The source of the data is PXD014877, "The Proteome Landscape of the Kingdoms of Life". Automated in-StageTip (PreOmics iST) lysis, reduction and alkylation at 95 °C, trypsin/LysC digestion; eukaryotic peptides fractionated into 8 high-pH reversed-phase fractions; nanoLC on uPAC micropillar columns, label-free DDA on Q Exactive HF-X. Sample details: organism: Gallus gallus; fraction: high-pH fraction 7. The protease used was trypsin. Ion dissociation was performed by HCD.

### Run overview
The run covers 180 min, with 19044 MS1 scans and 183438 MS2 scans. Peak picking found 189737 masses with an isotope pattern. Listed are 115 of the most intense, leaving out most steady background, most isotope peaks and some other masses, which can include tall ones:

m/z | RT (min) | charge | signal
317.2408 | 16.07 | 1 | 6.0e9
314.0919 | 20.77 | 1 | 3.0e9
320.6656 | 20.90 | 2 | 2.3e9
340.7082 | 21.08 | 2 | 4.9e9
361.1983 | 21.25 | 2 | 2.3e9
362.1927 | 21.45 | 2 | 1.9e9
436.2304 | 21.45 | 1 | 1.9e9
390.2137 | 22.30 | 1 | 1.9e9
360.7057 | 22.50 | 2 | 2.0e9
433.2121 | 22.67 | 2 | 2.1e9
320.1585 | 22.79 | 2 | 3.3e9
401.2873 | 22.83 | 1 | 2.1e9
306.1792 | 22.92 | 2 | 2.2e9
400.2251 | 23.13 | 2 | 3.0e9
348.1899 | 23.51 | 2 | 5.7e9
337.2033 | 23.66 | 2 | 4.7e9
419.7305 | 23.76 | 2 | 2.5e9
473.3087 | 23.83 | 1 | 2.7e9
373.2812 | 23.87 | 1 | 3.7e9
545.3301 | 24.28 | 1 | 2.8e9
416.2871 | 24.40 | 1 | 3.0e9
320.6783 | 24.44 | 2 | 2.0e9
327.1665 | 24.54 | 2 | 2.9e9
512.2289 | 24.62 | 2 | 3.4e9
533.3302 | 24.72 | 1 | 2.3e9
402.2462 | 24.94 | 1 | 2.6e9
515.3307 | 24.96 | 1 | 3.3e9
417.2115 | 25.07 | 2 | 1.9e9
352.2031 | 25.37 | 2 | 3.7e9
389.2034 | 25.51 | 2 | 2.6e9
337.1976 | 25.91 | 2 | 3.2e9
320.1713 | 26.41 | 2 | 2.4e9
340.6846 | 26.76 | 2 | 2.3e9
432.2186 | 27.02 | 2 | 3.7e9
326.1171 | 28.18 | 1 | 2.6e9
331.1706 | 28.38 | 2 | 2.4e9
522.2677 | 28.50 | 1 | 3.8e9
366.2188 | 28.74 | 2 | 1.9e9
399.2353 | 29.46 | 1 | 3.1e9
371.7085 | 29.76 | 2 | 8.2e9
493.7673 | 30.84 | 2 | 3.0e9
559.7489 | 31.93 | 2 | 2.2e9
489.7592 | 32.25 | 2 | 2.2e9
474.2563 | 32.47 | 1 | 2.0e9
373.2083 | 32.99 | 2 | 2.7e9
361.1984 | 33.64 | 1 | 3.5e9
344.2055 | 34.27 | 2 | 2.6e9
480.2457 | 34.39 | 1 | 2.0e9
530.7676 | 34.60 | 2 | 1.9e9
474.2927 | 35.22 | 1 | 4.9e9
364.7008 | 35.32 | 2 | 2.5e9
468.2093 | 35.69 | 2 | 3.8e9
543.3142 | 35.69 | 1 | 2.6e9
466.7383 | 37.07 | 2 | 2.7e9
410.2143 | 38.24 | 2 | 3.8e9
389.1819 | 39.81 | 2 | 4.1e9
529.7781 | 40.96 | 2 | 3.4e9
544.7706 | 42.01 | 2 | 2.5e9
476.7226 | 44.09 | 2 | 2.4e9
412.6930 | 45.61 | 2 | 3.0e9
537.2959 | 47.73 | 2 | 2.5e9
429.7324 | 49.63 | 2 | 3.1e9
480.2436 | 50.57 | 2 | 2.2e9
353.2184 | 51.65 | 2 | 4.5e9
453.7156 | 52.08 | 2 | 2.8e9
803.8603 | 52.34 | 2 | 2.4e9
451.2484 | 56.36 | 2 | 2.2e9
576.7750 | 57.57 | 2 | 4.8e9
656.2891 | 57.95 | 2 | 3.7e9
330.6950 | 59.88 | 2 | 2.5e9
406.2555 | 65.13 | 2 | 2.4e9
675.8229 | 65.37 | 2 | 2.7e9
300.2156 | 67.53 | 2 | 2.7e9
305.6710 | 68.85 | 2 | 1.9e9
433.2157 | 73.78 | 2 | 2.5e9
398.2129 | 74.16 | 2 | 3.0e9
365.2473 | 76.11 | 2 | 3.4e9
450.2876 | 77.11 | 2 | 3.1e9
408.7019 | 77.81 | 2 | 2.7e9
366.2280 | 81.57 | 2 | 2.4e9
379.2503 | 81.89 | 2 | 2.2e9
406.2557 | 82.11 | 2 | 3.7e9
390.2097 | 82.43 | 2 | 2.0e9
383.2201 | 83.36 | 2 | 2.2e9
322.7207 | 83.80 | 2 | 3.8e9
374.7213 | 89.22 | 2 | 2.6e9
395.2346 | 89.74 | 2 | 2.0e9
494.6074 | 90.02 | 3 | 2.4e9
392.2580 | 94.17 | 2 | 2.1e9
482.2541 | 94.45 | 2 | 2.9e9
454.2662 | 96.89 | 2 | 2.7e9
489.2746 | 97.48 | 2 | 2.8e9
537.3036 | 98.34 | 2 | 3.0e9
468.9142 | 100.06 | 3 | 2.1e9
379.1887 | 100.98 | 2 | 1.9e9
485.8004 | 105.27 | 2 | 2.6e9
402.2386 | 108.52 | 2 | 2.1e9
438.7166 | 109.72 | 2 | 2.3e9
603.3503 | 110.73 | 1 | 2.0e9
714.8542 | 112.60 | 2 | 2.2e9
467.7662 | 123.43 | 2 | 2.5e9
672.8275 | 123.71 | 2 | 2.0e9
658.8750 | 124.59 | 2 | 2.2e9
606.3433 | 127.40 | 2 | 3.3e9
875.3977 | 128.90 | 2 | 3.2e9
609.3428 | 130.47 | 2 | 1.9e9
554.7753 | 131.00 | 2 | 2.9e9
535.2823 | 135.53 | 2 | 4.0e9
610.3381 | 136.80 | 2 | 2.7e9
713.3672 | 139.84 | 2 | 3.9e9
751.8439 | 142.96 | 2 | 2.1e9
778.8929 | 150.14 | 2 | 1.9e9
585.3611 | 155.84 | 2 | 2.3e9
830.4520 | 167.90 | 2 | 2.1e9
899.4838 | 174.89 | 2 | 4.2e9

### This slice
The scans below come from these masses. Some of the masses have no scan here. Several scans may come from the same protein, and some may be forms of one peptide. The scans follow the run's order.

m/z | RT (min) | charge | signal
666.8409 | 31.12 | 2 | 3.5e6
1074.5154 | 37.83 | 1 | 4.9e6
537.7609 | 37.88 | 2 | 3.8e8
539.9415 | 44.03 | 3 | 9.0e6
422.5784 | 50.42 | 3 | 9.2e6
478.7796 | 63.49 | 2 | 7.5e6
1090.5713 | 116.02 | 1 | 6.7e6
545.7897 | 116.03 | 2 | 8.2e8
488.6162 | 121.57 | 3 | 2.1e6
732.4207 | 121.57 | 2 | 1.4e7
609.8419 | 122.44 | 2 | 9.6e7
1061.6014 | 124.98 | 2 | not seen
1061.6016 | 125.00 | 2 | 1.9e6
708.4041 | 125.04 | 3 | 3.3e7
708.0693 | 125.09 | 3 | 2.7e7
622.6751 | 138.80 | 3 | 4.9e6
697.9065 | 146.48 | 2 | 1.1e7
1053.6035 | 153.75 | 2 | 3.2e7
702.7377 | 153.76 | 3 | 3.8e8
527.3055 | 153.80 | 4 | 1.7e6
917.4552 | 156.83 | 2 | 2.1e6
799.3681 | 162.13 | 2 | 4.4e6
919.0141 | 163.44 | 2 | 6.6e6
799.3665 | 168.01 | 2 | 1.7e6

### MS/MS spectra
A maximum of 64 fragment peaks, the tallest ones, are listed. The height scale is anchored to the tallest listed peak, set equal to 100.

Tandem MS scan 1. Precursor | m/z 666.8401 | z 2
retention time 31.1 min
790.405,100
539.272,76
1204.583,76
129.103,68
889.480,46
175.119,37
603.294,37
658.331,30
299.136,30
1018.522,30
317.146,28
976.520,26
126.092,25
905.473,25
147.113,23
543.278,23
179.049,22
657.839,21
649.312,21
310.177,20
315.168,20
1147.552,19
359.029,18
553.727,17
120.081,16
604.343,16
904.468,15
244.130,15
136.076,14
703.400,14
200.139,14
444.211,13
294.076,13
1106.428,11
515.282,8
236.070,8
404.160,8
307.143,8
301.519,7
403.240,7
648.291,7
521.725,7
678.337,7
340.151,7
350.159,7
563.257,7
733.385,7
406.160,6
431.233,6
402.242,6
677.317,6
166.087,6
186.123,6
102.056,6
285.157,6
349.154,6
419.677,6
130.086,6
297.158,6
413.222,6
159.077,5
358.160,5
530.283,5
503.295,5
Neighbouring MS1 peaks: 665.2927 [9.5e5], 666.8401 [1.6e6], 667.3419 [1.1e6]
Putative peptide: KGEEVGETTVQR 99%
From: Gag-Pol polyprotein (R4R041)
Ions assigned: 102.056 is Imm-E, 175.119 is y1, 186.123 is b2, 297.158 is b3-H2O, 315.168 is b3, 340.151 is internal-EEV-H2O, 358.160 is internal-EEV, 402.242 is y3, 444.211 is b4, 503.295 is y4, 515.282 is a5, 543.278 is b5, 604.343 is y5, 657.839 is precursor-H2O++, 658.331 is precursor-NH3++, 733.385 is y6, 790.405 is y7, 889.480 is y8, 1018.522 is y9, 1147.552 is y10, 1204.583 is y11

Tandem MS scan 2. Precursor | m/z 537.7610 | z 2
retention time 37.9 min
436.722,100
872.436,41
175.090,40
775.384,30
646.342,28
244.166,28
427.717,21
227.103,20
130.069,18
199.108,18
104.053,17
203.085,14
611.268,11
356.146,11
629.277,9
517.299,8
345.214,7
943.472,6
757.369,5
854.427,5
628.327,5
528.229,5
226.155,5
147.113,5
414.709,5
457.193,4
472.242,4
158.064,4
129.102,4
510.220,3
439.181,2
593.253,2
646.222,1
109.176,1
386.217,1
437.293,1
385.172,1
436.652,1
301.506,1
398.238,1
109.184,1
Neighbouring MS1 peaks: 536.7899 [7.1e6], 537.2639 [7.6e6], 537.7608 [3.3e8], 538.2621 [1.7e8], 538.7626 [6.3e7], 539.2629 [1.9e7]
Putative peptide: MAPEETATPK 99%
From: Gag-Pol polyprotein (R4R041)
Ions assigned: 104.053 is Imm-M, 129.102 is y1-H2O, 147.113 is y1, 175.090 is a2, 199.108 is internal-TP, 203.085 is b2, 226.155 is y2-H2O, 227.103 is internal-PE, 244.166 is y2, 345.214 is y3, 356.146 is internal-PEE, 398.238 is y4-H2O, 427.717 is y8-H2O++, 436.722 is y8++, 457.193 is internal-PEET, 472.242 is y9++, 517.299 is y5, 528.229 is internal-PEETA, 628.327 is y6-H2O, 629.277 is internal-PEETAT, 646.342 is y6, 757.369 is y7-H2O, 775.384 is y7, 854.427 is y8-H2O, 872.436 is y8, 943.472 is y9

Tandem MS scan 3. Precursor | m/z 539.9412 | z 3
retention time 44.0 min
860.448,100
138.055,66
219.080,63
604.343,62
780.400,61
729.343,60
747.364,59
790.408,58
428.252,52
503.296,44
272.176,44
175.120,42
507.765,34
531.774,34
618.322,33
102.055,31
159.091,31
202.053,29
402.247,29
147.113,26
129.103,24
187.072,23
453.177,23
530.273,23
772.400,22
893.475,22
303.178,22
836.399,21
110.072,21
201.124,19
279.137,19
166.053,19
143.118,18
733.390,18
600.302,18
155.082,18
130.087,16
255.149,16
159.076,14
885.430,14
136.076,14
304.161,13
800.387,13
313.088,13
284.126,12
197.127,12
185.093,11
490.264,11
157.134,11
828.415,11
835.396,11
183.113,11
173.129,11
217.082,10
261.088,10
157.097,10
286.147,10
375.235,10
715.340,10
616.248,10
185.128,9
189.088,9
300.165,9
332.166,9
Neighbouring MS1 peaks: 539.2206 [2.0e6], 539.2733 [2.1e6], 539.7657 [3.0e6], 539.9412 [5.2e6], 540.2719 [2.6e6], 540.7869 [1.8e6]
Compared with scan 1, the neutral mass is about 285.14 Da heavier. Shared peaks include that scan's y1, y3, y4, y5, y6 and y7. Moved by the same mass: that scan's b3 to 600.302 (b5 here), b4 to 729.343 (b6 here), b5 to 828.415 (b7 here).
Putative peptide: IDK(+57.02)GEEVGETTVQR 60% / IDKGE(+57.02)EVGETTVQR 5%
Positional isomers that this scan does not fully resolve.
From: Gag-Pol polyprotein (R4R041), if the peptide is right
Ions assigned, assuming the first: 102.055 is Imm-E, 175.120 is y1, 201.124 is a2, 286.147 is y2-NH3, 303.178 is y2, 402.247 is y3, 503.296 is y4, 600.302 is b5, 604.343 is y5, 729.343 is b6, 733.390 is y6, 772.400 is y7-H2O, 790.408 is y7, 828.415 is b7, 885.430 is b8

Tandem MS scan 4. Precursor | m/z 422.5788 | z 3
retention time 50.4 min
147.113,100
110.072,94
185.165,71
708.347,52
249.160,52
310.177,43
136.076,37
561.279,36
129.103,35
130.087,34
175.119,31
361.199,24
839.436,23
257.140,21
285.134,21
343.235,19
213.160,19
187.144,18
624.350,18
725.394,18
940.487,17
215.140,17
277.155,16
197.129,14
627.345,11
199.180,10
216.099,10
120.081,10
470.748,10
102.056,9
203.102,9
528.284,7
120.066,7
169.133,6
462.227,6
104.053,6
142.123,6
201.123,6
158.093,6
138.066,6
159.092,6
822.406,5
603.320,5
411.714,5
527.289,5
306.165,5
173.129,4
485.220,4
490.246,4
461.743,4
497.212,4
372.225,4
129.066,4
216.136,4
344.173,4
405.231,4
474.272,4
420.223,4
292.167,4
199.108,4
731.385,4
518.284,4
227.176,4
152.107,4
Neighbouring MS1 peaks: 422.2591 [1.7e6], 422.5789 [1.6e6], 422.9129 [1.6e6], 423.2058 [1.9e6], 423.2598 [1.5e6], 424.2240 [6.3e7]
Putative peptide: VILTNTGSHPVK 99%
From: Gag-Pol polyprotein (R4R041)
Ions assigned: 110.072 is Imm-H, 129.103 is y1-H2O, 130.087 is y1-NH3, 147.113 is y1, 169.133 is internal-PV-CO, 185.165 is a2, 187.144 is internal-LT-CO, 197.129 is internal-PV, 199.180 is internal-IL-CO, 213.160 is b2, 215.140 is internal-LT, 216.099 is internal-TN, 227.176 is internal-IL, 343.235 is y3, 411.714 is y8-NH3++, 420.223 is y8++, 461.743 is y9-H2O++, 470.748 is y9++, 518.284 is y10-H2O++, 527.289 is y10++, 624.350 is y6, 725.394 is y7, 822.406 is y8-NH3, 839.436 is y8, 940.487 is y9

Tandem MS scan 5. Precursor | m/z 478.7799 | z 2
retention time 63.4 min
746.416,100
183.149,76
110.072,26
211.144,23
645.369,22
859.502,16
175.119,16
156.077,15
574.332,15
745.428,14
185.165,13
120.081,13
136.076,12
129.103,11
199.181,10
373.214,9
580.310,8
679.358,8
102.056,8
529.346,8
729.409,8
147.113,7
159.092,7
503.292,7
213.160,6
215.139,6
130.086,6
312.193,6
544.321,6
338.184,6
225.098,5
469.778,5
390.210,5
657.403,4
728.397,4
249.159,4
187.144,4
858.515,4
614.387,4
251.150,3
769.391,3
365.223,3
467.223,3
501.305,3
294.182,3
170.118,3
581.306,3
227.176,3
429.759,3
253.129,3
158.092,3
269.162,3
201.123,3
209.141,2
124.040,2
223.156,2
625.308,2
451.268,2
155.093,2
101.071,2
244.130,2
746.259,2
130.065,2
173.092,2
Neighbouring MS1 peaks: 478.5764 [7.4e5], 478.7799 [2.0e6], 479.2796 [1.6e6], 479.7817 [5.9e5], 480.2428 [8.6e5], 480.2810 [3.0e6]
Putative peptide: PITAALSQR 99%
From: Gag-Pol polyprotein (R4R041)
Ions assigned: 101.071 is Imm-Q, 158.092 is y1-NH3, 173.092 is internal-TA, 175.119 is y1, 183.149 is a2, 187.144 is internal-IT-CO, 201.123 is internal-LS, 211.144 is b2, 215.139 is internal-IT, 244.130 is internal-TAA, 294.182 is b3-H2O, 312.193 is b3, 365.223 is b4-H2O, 390.210 is y3, 469.778 is precursor-H2O++, 503.292 is y4, 574.332 is y5, 645.369 is y6, 746.416 is y7, 859.502 is y8

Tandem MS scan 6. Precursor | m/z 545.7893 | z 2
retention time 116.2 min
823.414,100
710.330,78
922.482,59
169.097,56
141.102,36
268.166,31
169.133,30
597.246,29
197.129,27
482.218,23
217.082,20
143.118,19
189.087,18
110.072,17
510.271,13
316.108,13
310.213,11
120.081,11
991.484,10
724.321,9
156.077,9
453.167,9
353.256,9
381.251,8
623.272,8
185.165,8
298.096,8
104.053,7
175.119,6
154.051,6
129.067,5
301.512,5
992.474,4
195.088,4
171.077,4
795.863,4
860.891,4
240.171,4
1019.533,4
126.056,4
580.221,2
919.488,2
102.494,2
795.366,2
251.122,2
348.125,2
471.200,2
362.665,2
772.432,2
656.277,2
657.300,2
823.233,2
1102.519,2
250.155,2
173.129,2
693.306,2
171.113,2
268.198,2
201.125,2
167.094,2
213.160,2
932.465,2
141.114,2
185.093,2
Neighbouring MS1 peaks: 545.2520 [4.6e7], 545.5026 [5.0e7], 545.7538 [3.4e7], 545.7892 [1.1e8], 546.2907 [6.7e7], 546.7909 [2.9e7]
Putative peptide: APVIIDC(+57.02)FR 99%
From: Gag-Pol polyprotein (R4R041)
Ions assigned: 120.081 is Imm-F, 141.102 is a2, 169.097 is b2, 169.133 is internal-PV-CO, 175.119 is y1, 185.165 is internal-VI-CO, 197.129 is internal-PV, 213.160 is internal-VI, 240.171 is a3, 250.155 is b3-H2O, 268.166 is b3, 310.213 is internal-PVI, 353.256 is a4, 381.251 is b4, 482.218 is y3, 510.271 is y8++, 580.221 is y4-NH3, 597.246 is y4, 693.306 is y5-NH3, 710.330 is y5, 823.414 is y6, 922.482 is y7, 1019.533 is y8

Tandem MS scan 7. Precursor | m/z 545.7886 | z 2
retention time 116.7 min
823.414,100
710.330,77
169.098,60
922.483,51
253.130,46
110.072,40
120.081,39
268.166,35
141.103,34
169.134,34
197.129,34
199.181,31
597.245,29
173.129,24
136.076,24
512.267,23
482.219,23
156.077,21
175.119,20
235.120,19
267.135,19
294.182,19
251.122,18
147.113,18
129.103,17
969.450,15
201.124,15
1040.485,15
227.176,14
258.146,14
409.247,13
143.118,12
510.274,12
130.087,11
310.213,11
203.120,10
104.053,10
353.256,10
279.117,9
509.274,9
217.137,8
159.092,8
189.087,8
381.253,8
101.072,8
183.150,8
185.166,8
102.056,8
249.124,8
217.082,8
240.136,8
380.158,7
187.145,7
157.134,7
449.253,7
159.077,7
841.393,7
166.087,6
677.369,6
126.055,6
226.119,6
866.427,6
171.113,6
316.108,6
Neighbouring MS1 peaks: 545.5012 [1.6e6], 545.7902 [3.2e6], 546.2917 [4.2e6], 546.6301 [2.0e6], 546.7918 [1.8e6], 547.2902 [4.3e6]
Same precursor as scan 6. Shared peaks include scan 6's b4, y1, y3, y4, y5, y6, y7 and y8++.
Putative peptide: APVIIDC(+57.02)FR 99%
From: Gag-Pol polyprotein (R4R041)
Ions assigned: 120.081 is Imm-F, 141.103 is a2, 169.098 is b2, 169.134 is internal-PV-CO, 175.119 is y1, 197.129 is internal-PV, 199.181 is internal-II-CO, 227.176 is internal-II, 268.166 is b3, 310.213 is internal-PVI, 353.256 is a4, 381.253 is b4, 482.219 is y3, 510.274 is y8++, 597.245 is y4, 710.330 is y5, 823.414 is y6, 922.483 is y7

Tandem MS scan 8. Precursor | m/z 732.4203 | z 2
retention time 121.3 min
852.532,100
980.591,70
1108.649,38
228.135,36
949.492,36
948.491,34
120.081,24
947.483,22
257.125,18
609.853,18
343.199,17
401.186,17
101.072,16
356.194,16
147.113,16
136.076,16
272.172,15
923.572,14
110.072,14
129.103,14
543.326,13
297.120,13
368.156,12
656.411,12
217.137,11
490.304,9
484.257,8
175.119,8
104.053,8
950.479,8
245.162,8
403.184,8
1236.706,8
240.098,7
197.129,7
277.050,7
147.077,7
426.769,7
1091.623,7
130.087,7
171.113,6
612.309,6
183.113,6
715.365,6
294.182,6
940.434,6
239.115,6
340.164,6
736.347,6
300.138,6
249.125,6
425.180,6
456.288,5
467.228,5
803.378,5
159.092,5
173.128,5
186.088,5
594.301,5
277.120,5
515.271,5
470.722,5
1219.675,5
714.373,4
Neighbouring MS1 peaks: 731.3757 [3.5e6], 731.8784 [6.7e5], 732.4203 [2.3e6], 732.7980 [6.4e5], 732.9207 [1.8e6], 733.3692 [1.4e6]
Putative peptide: GAVQQGAPVLSALPR 99%
From: Gag-Pol polyprotein (R4R041)
Ions assigned: 101.072 is a2, 171.113 is internal-AV, 175.119 is y1, 186.088 is internal-QG, 197.129 is internal-PV, 228.135 is b3, 257.125 is internal-QQ, 272.172 is y2, 356.194 is b4, 426.769 is y8++, 467.228 is b5-NH3, 484.257 is b5, 543.326 is y5, 594.301 is b7-H2O, 609.853 is y12-H2O++, 612.309 is b7, 656.411 is y6, 852.532 is y8, 923.572 is y9, 980.591 is y10, 1091.623 is y11-NH3, 1108.649 is y11, 1219.675 is y12-NH3, 1236.706 is y12

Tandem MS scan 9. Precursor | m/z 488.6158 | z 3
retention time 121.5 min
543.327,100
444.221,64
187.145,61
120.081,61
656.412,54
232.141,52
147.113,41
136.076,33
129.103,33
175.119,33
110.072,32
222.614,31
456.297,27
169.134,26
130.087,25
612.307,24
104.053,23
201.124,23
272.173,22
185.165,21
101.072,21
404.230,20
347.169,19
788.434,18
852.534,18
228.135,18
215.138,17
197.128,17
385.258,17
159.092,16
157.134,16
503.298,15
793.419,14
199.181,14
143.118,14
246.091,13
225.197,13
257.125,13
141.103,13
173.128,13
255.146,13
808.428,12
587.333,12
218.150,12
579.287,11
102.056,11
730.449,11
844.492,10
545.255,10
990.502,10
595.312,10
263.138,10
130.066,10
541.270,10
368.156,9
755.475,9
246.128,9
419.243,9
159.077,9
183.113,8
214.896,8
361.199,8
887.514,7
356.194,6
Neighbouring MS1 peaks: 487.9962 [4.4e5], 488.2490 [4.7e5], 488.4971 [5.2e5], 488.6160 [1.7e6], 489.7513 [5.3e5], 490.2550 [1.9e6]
The same neutral mass as scan 8, in a different charge state and at about the same time. Recurring here: that scan's b3, b4, b7, y1, y2, y5, y6 and y8.
Putative peptide: GAVQQGAPVLSALPR 99%
From: Gag-Pol polyprotein (R4R041)
Ions assigned: 101.072 is a2, 175.119 is y1, 228.135 is b3, 255.146 is y2-NH3, 257.125 is internal-QGA, 272.173 is y2, 356.194 is b4, 385.258 is y3, 456.297 is y4, 541.270 is b6, 543.327 is y5, 612.307 is b7, 656.412 is y6, 755.475 is y7, 808.428 is b9, 852.534 is y8

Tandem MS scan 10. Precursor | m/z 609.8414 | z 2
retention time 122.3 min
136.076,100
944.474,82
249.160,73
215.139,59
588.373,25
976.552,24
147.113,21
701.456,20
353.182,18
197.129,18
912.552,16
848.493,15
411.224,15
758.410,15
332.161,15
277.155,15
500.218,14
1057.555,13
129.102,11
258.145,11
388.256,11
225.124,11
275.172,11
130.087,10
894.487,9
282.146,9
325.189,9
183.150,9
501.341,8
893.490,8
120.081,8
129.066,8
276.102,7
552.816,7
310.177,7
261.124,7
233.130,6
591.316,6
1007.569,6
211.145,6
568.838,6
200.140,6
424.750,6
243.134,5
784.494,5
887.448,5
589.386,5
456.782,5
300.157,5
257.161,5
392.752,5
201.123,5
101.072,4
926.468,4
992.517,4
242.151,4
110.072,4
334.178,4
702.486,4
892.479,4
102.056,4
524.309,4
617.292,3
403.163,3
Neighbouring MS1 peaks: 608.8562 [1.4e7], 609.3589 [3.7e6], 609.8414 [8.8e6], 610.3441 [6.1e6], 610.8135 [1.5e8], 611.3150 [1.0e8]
Putative peptide: EIGAM(+15.99)LSLLQK 99%
From: Gag-Pol polyprotein (R4R041)
Ions assigned: 101.072 is Imm-Q, 102.056 is a1, 129.102 is y1-H2O, 130.087 is y1-NH3, 147.113 is y1, 215.139 is a2, 225.124 is b2-H2O, 242.151 is internal-IGA, 243.134 is b2, 257.161 is y2-H2O, 258.145 is y2-NH3, 275.172 is y2, 276.102 is internal-GAM(+15.99), 282.146 is b3-H2O, 300.157 is b3, 353.182 is b4-H2O, 388.256 is y3, 392.752 is y7-CH4SO++, 424.750 is y7++, 500.218 is b5-H2O, 501.341 is y4, 588.373 is y5, 701.456 is y6, 784.494 is y7-CH4SO, 848.493 is y7, 912.552 is y9-CH4SO, 976.552 is y9

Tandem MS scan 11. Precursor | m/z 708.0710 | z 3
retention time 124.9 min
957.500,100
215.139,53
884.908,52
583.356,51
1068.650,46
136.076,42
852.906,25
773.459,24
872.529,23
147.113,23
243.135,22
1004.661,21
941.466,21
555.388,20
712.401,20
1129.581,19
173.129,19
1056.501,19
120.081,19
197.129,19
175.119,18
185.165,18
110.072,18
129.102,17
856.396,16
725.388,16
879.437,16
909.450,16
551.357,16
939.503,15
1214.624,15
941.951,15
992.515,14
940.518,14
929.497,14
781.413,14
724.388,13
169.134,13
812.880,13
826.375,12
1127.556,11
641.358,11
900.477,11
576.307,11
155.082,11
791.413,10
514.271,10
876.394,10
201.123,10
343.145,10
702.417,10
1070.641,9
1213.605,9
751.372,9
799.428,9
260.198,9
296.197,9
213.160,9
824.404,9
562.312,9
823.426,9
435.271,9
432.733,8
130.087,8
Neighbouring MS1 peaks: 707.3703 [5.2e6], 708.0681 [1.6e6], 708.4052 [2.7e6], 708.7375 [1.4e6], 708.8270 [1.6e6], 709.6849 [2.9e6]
Putative peptide: IREELASTGPPVVAM(+15.99)PVVIK 99%
From: Gag-Pol polyprotein (R4R041)
Ions assigned: 129.102 is y1-H2O, 130.087 is y1-NH3, 147.113 is y1, 260.198 is y2, 296.197 is internal-PVV, 514.271 is internal-PVVAM(+15.99), 551.357 is y11-CH4SO++, 555.388 is y5, 576.307 is b11++, 583.356 is y11++, 641.358 is b5, 702.417 is y6, 712.401 is b6, 773.459 is y7, 781.413 is b7-H2O, 799.428 is b7, 872.529 is y8, 900.477 is b8, 957.500 is b9, 1068.650 is y10

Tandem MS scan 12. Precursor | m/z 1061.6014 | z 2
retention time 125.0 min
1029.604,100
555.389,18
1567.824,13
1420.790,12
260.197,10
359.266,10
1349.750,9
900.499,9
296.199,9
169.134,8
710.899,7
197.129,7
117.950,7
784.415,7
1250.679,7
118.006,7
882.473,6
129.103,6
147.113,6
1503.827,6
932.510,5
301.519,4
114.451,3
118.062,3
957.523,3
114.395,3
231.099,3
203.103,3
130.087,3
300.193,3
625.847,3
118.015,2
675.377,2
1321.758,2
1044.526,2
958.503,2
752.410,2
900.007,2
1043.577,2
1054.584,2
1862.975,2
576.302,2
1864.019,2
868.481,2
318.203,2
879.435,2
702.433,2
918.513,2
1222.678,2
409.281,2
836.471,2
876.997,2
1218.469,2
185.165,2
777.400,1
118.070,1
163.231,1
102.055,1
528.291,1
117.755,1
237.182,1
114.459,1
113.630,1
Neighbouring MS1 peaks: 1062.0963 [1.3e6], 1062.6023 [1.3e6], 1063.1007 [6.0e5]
Same neutral mass as scan 11, in a different charge state and at about the same time. Recurring here: that scan's b11++, y1, y2, y5 and y6.
Putative peptide: IREELASTGPPVVAM(+15.99)PVVIK 90%
From: Gag-Pol polyprotein (R4R041)
Ions assigned: 102.055 is Imm-E, 129.103 is y1-H2O, 130.087 is y1-NH3, 147.113 is y1, 260.197 is y2, 296.199 is internal-PVV, 359.266 is y3, 409.281 is internal-PVVI, 555.389 is y5, 576.302 is b11++, 625.847 is b12++, 675.377 is b13++, 702.433 is y6, 710.899 is b14++, 784.415 is b15++, 882.473 is b17++, 1029.604 is precursor-CH4SO++, 1222.678 is a12, 1250.679 is b12, 1321.758 is a13, 1349.750 is b13, 1420.790 is b14, 1503.827 is b15-CH4SO, 1567.824 is b15

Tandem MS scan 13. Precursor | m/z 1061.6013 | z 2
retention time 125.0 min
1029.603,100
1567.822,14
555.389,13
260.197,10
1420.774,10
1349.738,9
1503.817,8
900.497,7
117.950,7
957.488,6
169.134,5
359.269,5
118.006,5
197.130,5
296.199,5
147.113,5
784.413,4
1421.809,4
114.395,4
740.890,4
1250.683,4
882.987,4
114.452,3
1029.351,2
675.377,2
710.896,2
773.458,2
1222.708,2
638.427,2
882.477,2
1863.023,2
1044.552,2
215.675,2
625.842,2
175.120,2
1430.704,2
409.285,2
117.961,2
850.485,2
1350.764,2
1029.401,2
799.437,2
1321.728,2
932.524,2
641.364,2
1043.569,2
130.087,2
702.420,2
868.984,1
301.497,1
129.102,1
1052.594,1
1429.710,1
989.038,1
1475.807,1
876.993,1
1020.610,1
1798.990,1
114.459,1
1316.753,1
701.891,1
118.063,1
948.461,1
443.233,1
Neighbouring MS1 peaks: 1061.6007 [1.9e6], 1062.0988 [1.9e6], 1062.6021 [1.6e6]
Same precursor as scan 12 and at about the same time. The peaks in common include that scan's b15, b15++, b17++, y1, y2, y3, y5 and y6.
Putative peptide: IREELASTGPPVVAM(+15.99)PVVIK 99%
From: Gag-Pol polyprotein (R4R041)
Ions assigned: 129.102 is y1-H2O, 130.087 is y1-NH3, 147.113 is y1, 260.197 is y2, 296.199 is internal-PVV, 359.269 is y3, 409.285 is internal-PVVI, 443.233 is internal-M(+15.99)PVV, 555.389 is y5, 625.842 is b12++, 638.427 is y6-CH4SO, 641.364 is b5, 675.377 is b13++, 701.891 is b14-H2O++, 702.420 is y6, 710.896 is b14++, 773.458 is y7, 784.413 is b15++, 799.437 is b7, 882.477 is b17++, 957.488 is b9, 1029.603 is precursor-CH4SO++, 1052.594 is precursor-H2O++, 1222.708 is y12, 1250.683 is b12, 1349.738 is b13, 1420.774 is b14, 1503.817 is b15-CH4SO, 1567.822 is b15, 1863.023 is b18

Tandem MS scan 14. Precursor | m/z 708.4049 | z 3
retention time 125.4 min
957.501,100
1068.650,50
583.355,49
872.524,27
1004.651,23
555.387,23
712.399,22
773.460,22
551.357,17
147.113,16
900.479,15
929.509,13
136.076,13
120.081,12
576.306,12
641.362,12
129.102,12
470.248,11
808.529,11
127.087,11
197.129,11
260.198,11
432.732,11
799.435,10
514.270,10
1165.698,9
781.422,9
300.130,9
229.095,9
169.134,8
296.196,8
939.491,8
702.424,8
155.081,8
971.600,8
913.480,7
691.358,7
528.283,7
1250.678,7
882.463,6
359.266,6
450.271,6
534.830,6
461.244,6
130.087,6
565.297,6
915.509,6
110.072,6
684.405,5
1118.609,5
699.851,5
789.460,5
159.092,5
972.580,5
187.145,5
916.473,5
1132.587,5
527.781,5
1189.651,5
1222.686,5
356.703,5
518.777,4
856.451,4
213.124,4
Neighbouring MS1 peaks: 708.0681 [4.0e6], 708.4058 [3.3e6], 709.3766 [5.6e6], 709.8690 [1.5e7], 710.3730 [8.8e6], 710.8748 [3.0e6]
Putative peptide: IREELASTGPPVVAM(+15.99)PVVIK with an M+1 precursor 99%
From: Gag-Pol polyprotein (R4R041)
Ions assigned: 127.087 is b2-NH3++, 129.102 is y1-H2O, 130.087 is y1-NH3, 147.113 is y1, 155.081 is internal-GP, 169.134 is internal-PV-CO, 197.129 is internal-PV, 260.198 is y2, 296.196 is internal-PVV, 356.703 is b6++, 359.266 is y3, 470.248 is b9-H2O++, 514.270 is internal-PVVAM(+15.99), 518.777 is b10-H2O++, 527.781 is b10++, 528.283 is b4, 534.830 is y10++, 551.357 is y11-CH4SO++, 555.387 is y5, 576.306 is b11++, 583.355 is y11++, 641.362 is b5, 684.405 is a6, 702.424 is y6, 712.399 is b6, 773.460 is y7, 781.422 is b7-H2O, 789.460 is y16-NH3++, 799.435 is b7, 808.529 is y8-CH4SO, 872.524 is y8, 900.479 is b8, 929.509 is a9, 939.491 is b9-H2O, 957.501 is b9, 971.600 is y9, 1004.651 is y10-CH4SO, 1068.650 is y10, 1165.698 is y11, 1222.686 is a12, 1250.678 is b12

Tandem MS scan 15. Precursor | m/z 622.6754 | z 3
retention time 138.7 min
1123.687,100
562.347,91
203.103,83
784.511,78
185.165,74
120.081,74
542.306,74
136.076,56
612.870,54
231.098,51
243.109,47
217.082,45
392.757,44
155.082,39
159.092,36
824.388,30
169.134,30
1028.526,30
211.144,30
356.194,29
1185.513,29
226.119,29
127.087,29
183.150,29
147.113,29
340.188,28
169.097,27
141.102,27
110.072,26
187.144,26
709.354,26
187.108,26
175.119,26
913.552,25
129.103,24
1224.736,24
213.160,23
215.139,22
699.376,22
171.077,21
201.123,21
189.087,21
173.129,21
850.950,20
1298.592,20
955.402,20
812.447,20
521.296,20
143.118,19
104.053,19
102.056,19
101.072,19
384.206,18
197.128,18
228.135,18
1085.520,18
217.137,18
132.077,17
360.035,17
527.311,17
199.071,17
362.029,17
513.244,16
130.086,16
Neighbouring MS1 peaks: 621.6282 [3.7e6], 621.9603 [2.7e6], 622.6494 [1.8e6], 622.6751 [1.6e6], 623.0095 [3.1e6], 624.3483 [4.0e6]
Putative peptide: TEGPAWTPLEPK(+57.02)LITR 35%
From: Gag-Pol polyprotein (R4R041), if the peptide is right
Ions assigned: 102.056 is Imm-E, 159.092 is Imm-W, 175.119 is y1, 203.103 is a2, 226.119 is internal-GPA, 231.098 is b2, 340.188 is internal-PLE, 392.757 is y6++, 562.347 is y9++, 612.870 is y10++, 784.511 is y6, 913.552 is y7, 1123.687 is y9, 1224.736 is y10

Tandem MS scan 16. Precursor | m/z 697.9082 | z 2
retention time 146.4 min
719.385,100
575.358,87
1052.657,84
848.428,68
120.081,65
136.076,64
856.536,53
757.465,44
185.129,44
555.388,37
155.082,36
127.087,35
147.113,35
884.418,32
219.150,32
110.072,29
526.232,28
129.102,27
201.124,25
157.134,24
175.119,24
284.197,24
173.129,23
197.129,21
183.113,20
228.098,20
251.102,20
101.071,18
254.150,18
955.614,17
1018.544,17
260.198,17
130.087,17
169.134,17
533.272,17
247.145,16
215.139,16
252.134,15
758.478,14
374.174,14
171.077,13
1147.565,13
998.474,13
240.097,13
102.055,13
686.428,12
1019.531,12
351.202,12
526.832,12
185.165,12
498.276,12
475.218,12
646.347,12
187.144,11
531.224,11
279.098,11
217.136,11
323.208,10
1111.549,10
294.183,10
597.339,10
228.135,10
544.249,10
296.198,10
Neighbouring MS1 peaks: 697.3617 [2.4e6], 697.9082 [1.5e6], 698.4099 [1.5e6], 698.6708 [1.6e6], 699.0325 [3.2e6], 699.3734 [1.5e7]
Compared with scan 13, the neutral mass is about 727.39 Da lighter. Recurring here: that scan's y1, y2 and y5.
Putative peptide: STGPPVVAMPVVIK 99%
From: Gag-Pol polyprotein (R4R041)
Ions assigned: 129.102 is y1-H2O, 130.087 is y1-NH3, 147.113 is y1, 171.077 is b2-H2O, 228.098 is b3-H2O, 252.134 is internal-GPP, 260.198 is y2, 294.183 is internal-PPV, 296.198 is internal-PVV, 351.202 is internal-GPPV, 498.276 is internal-PVVAM, 526.832 is y10++, 555.388 is y5, 575.358 is y11++, 686.428 is y6, 757.465 is y7, 856.536 is y8, 1018.544 is b11-H2O, 1052.657 is y10

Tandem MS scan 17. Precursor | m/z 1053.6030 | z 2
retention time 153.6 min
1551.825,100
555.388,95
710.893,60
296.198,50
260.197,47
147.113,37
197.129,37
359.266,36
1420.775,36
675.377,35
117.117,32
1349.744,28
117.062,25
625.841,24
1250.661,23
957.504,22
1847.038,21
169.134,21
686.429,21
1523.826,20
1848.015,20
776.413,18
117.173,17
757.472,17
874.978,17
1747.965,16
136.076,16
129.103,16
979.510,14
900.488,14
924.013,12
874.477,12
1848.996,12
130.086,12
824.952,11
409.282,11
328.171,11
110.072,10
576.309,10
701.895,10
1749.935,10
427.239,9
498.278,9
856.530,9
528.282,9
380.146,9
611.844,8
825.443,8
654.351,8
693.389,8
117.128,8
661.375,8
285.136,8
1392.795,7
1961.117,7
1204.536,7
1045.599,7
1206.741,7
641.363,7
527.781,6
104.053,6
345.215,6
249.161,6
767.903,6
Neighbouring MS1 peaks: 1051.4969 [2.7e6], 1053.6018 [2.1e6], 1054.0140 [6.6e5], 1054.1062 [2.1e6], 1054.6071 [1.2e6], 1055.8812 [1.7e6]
Against scan 13, this peptide measures about 16.00 Da lighter. Recurring here: scan 13's b13, b13++, b14, b14++, y1, y2, y3 and y5. Shifted by that mass, divided by the ion's charge: that scan's b15 to 1551.825, b15++ to 776.413, b17++ to 874.477, b18 to 1847.038, y6 to 686.429.
Putative peptide: IREELASTGPPVVAMPVVIK 99%
From: Gag-Pol polyprotein (R4R041)
Ions assigned: 104.053 is Imm-M, 129.103 is y1-H2O, 130.086 is y1-NH3, 147.113 is y1, 169.134 is internal-PV-CO, 197.129 is internal-PV, 260.197 is y2, 296.198 is internal-PVV, 328.171 is internal-MPV, 359.266 is y3, 409.282 is internal-PVVI, 427.239 is internal-MPVV, 498.278 is internal-PVVAM, 527.781 is b10++, 528.282 is b4, 555.388 is y5, 576.309 is b11++, 625.841 is b12++, 641.363 is b5, 675.377 is b13++, 686.429 is y6, 701.895 is b14-H2O++, 710.893 is b14++, 757.472 is y7, 767.903 is b15-NH3++, 776.413 is b15++, 824.952 is b16++, 856.530 is y8, 874.477 is b17++, 874.978 is b17++ isotope, 900.488 is b8, 924.013 is b18++, 957.504 is b9, 1206.741 is y12, 1250.661 is b12, 1349.744 is b13, 1392.795 is a14, 1420.775 is b14, 1523.826 is a15, 1551.825 is b15, 1747.965 is b17, 1847.038 is b18

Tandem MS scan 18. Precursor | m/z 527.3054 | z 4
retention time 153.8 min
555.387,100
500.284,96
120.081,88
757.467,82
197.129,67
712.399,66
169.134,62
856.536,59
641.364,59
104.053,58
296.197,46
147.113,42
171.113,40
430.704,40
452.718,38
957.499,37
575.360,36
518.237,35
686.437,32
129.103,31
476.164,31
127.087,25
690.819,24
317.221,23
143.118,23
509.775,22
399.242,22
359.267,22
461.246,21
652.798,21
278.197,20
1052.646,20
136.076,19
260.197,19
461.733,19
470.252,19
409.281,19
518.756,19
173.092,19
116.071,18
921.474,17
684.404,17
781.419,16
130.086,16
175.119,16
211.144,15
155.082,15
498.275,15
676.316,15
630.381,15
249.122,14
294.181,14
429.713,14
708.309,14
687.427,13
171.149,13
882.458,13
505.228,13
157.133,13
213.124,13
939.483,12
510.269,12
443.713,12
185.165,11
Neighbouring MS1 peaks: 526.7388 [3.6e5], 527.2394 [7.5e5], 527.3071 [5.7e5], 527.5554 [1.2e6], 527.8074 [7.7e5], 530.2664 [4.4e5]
The same neutral mass as scan 17, in a different charge state and at about the same time. The peaks in common include scan 17's b9, y1, y2, y3, y5, y6, y7 and y8.
Putative peptide: IREELASTGPPVVAMPVVIK 99%
From: Gag-Pol polyprotein (R4R041)
Ions assigned: 104.053 is Imm-M, 127.087 is b2-NH3++, 129.103 is y1-H2O, 130.086 is y1-NH3, 143.118 is internal-VA-CO, 147.113 is y1, 155.082 is internal-GP, 169.134 is internal-PV-CO, 171.113 is internal-VA, 197.129 is internal-PV, 260.197 is y2, 278.197 is y5++, 294.181 is internal-PPV, 296.197 is internal-PVV, 359.267 is y3, 399.242 is b3, 409.281 is internal-PVVI, 470.252 is b9-H2O++, 498.275 is internal-PVVAM, 510.269 is b4-H2O, 555.387 is y5, 575.360 is y11++, 641.364 is b5, 684.404 is a6, 686.437 is y6, 712.399 is b6, 757.467 is y7, 781.419 is b7-H2O, 856.536 is y8, 882.458 is b8-H2O, 939.483 is b9-H2O, 957.499 is b9, 1052.646 is y10

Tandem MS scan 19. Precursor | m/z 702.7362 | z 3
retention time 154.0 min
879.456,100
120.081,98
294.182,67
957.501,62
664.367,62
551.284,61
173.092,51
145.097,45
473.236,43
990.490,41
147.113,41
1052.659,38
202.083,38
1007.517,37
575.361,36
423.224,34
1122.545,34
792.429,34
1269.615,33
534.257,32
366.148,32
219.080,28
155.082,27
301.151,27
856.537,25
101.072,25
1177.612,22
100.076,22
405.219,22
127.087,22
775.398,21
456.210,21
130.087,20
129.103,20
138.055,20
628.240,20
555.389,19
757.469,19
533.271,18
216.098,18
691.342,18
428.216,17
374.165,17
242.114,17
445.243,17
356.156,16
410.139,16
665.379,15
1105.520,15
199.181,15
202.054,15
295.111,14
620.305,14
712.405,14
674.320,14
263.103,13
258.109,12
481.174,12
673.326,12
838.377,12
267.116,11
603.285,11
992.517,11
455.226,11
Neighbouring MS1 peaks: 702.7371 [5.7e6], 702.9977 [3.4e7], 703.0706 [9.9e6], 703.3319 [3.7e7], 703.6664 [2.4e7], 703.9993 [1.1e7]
Same neutral mass as scan 17, at another charge and at about the same time. Shared peaks include scan 17's b9, y1, y5, y7 and y8.
Putative peptide: IREELASTGPPVVAMPVVIK 90%
From: Gag-Pol polyprotein (R4R041)
Ions assigned: 127.087 is b2-NH3++, 129.103 is y1-H2O, 130.087 is y1-NH3, 147.113 is y1, 555.389 is y5, 575.361 is y11++, 712.405 is b6, 757.469 is y7, 856.537 is y8, 957.501 is b9, 1052.659 is y10
Looks chimeric with: ATSNVFAM(+15.99)FDQSQIQEFK/3 at m/z 703.00, with 173.092 is b2, 294.182 is y2, 423.224 is y3, 473.236 is b5, 551.284 is y4, 620.305 is b6, 664.367 is y5, 691.342 is b7, 792.429 is y6, 838.377 is b8, 879.456 is y7, 1007.517 is y8, 1122.545 is y9, 1269.615 is y10

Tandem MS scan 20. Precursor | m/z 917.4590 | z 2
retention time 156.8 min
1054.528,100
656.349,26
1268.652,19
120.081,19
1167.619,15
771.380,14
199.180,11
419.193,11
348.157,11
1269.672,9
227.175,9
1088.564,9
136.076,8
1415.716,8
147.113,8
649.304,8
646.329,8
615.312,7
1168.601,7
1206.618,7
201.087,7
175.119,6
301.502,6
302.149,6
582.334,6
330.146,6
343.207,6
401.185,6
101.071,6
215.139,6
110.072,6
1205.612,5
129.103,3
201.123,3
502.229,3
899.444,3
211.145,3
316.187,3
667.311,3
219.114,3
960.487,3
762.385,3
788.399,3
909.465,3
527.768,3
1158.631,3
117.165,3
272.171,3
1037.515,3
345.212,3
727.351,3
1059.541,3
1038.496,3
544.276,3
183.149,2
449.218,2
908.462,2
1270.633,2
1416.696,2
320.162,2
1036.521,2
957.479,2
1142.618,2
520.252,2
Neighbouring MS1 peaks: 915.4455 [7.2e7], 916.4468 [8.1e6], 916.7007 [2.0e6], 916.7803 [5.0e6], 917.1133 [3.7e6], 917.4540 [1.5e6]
Putative peptide: EAFAFTLPSVN(+0.98)NQAPAR 98%
From: Gag-Pol polyprotein (R4R041)
Ions assigned: 101.071 is Imm-Q, 120.081 is Imm-F, 175.119 is y1, 183.149 is internal-LP-CO, 201.087 is b2, 211.145 is internal-LP, 215.139 is internal-TL, 219.114 is internal-AF, 320.162 is a3, 330.146 is b3-H2O, 343.207 is y3, 348.157 is b3, 401.185 is b4-H2O, 419.193 is b4, 527.768 is y10++, 649.304 is b6-H2O, 656.349 is y6, 667.311 is b6, 762.385 is b7-H2O, 771.380 is y7, 908.462 is precursor-H2O++, 957.479 is y9, 1036.521 is y10-H2O, 1037.515 is y10-NH3, 1054.528 is y10, 1167.619 is y11, 1268.652 is y12, 1415.716 is y13

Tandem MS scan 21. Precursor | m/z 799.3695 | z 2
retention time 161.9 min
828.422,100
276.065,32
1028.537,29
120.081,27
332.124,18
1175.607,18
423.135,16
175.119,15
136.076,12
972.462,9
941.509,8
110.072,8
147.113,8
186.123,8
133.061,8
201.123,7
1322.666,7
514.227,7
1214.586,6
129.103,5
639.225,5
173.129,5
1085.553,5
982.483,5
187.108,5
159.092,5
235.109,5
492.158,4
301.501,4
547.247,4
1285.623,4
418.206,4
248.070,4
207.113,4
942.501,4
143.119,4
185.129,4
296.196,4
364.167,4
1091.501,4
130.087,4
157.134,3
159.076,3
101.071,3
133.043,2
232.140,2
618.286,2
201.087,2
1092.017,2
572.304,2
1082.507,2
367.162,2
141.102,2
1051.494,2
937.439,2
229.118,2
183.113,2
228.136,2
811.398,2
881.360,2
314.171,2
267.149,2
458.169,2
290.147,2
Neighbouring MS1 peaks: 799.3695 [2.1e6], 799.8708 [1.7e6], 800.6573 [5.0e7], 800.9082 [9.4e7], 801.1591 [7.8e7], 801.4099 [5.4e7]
Putative peptide: DC(+57.02)FFSIPLAEQDR 99%
From: Gag-Pol polyprotein (R4R041)
Ions assigned: 101.071 is Imm-Q, 120.081 is Imm-F, 133.043 is Imm-C(cam), 157.134 is internal-LA-CO, 173.129 is internal-SI-CO, 175.119 is y1, 183.113 is internal-SI-H2O, 185.129 is internal-LA, 201.087 is internal-AE, 201.123 is internal-SI, 207.113 is internal-FS-CO, 235.109 is internal-FS, 248.070 is a2, 276.065 is b2, 290.147 is y2, 314.171 is internal-LAE, 418.206 is y3, 423.135 is b3, 547.247 is y4, 618.286 is y5, 639.225 is b5-H2O, 811.398 is y7-NH3, 828.422 is y7, 941.509 is y8, 1028.537 is y9, 1051.494 is b9, 1175.607 is y10, 1322.666 is y11

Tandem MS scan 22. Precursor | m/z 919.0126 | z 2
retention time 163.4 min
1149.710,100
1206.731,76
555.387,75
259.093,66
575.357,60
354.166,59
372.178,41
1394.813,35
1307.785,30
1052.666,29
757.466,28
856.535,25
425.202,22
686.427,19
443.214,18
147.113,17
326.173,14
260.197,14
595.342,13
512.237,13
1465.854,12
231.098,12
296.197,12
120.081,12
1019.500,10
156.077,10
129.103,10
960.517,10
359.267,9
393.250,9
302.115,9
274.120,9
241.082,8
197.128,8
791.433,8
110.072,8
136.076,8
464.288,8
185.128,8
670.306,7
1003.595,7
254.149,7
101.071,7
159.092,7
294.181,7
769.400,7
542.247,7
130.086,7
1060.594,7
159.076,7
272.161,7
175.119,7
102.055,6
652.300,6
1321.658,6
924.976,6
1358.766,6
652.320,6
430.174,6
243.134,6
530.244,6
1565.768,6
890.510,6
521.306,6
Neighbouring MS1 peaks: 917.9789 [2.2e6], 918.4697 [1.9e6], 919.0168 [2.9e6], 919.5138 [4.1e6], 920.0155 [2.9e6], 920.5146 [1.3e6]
Relative to scan 19, this peptide measures about 269.18 Da lighter. Recurring here: scan 19's y1, y5, y7, y8, y10 and y11++.
Putative peptide: EELASTGPPVVAMPVVIK 99%
From: Gag-Pol polyprotein (R4R041)
Ions assigned: 102.055 is a1, 129.103 is y1-H2O, 130.086 is y1-NH3, 147.113 is y1, 159.076 is internal-AS, 185.128 is internal-LA, 197.128 is internal-PV, 231.098 is a2, 241.082 is b2-H2O, 243.134 is internal-EL, 254.149 is internal-LAS-H2O, 259.093 is b2, 260.197 is y2, 272.161 is internal-LAS, 294.181 is internal-PPV, 296.197 is internal-PVV, 354.166 is b3-H2O, 359.267 is y3, 372.178 is b3, 393.250 is internal-PPVV, 425.202 is b4-H2O, 443.214 is b4, 464.288 is internal-PPVVA, 512.237 is b5-H2O, 530.244 is b5, 555.387 is y5, 575.357 is y11++, 670.306 is b7-H2O, 686.427 is y6, 757.466 is y7, 856.535 is y8, 1052.666 is y10, 1149.710 is y11, 1206.731 is y12, 1307.785 is y13, 1394.813 is y14, 1465.854 is y15

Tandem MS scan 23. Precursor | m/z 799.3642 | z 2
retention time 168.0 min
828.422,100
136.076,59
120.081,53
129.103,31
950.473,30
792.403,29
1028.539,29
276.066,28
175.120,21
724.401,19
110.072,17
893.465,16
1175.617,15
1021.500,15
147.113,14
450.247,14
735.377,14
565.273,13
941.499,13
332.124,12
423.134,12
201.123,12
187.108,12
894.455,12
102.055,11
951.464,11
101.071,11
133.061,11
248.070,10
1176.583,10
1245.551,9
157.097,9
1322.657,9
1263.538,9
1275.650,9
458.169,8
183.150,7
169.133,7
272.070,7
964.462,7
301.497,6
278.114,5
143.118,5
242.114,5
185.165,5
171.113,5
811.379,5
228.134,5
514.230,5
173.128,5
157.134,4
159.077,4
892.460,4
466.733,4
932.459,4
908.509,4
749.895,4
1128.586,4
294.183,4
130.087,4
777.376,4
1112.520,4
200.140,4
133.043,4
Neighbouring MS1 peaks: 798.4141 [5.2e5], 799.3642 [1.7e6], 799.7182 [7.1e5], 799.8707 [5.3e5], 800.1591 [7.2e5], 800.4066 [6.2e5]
The same precursor as scan 21, but 6 min later. Shared peaks include that scan's b2, b3, y1, y7, y8, y9, y10 and y11.
Putative peptide: DC(+57.02)FFSIPLAEQDR 90%
From: Gag-Pol polyprotein (R4R041)
Ions assigned: 101.071 is Imm-Q, 102.055 is Imm-E, 120.081 is Imm-F, 133.043 is Imm-C(cam), 175.120 is y1, 248.070 is a2, 276.066 is b2, 423.134 is b3, 828.422 is y7, 941.499 is y8, 1028.539 is y9, 1175.617 is y10, 1322.657 is y11

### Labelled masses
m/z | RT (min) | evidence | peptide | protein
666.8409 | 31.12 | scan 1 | KGEEVGETTVQR | Gag-Pol polyprotein (R4R041)
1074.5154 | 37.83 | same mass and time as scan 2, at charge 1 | MAPEETATPK | Gag-Pol polyprotein (R4R041)
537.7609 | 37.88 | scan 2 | MAPEETATPK | Gag-Pol polyprotein (R4R041)
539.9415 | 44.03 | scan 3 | IDK(+57.02)GEEVGETTVQR (uncertain) | Gag-Pol polyprotein (R4R041), if the peptide is right
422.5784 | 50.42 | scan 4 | VILTNTGSHPVK | Gag-Pol polyprotein (R4R041)
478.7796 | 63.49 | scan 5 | PITAALSQR | Gag-Pol polyprotein (R4R041)
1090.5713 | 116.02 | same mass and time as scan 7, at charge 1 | APVIIDC(+57.02)FR | Gag-Pol polyprotein (R4R041)
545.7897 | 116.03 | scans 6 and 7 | APVIIDC(+57.02)FR | Gag-Pol polyprotein (R4R041)
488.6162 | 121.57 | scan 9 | GAVQQGAPVLSALPR | Gag-Pol polyprotein (R4R041)
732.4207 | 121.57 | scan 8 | GAVQQGAPVLSALPR | Gag-Pol polyprotein (R4R041)
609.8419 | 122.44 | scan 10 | EIGAM(+15.99)LSLLQK | Gag-Pol polyprotein (R4R041)
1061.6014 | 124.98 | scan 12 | IREELASTGPPVVAM(+15.99)PVVIK | Gag-Pol polyprotein (R4R041)
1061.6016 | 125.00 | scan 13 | IREELASTGPPVVAM(+15.99)PVVIK | Gag-Pol polyprotein (R4R041)
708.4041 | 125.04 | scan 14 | IREELASTGPPVVAM(+15.99)PVVIK with an M+1 precursor | Gag-Pol polyprotein (R4R041)
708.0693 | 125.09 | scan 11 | IREELASTGPPVVAM(+15.99)PVVIK | Gag-Pol polyprotein (R4R041)
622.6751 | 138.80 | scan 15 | TEGPAWTPLEPK(+57.02)LITR (only a guess) | Gag-Pol polyprotein (R4R041), if the peptide is right
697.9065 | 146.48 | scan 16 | STGPPVVAMPVVIK | Gag-Pol polyprotein (R4R041)
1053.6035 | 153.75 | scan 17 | IREELASTGPPVVAMPVVIK | Gag-Pol polyprotein (R4R041)
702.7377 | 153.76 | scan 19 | IREELASTGPPVVAMPVVIK | Gag-Pol polyprotein (R4R041)
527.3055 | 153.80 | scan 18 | IREELASTGPPVVAMPVVIK | Gag-Pol polyprotein (R4R041)
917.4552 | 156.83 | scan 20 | EAFAFTLPSVN(+0.98)NQAPAR | Gag-Pol polyprotein (R4R041)
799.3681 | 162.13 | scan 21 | DC(+57.02)FFSIPLAEQDR | Gag-Pol polyprotein (R4R041)
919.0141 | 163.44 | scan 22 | EELASTGPPVVAMPVVIK | Gag-Pol polyprotein (R4R041)
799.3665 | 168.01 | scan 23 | DC(+57.02)FFSIPLAEQDR | Gag-Pol polyprotein (R4R041)

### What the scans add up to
- Scans 1, 2, 4, 5, 6, 7, 8, 9, 10, 11, 12, 13, 14, 16, 17, 18, 19, 20, 21, 22 and 23: 12 peptides of Gag-Pol polyprotein (R4R041). These scans cover residues 25-35, 53-61, 124-135, 139-148, 225-244, 425-433, 592-603, 793-807 and 818-847 of its 1603 residues. Scans 3 and 15 may belong here too.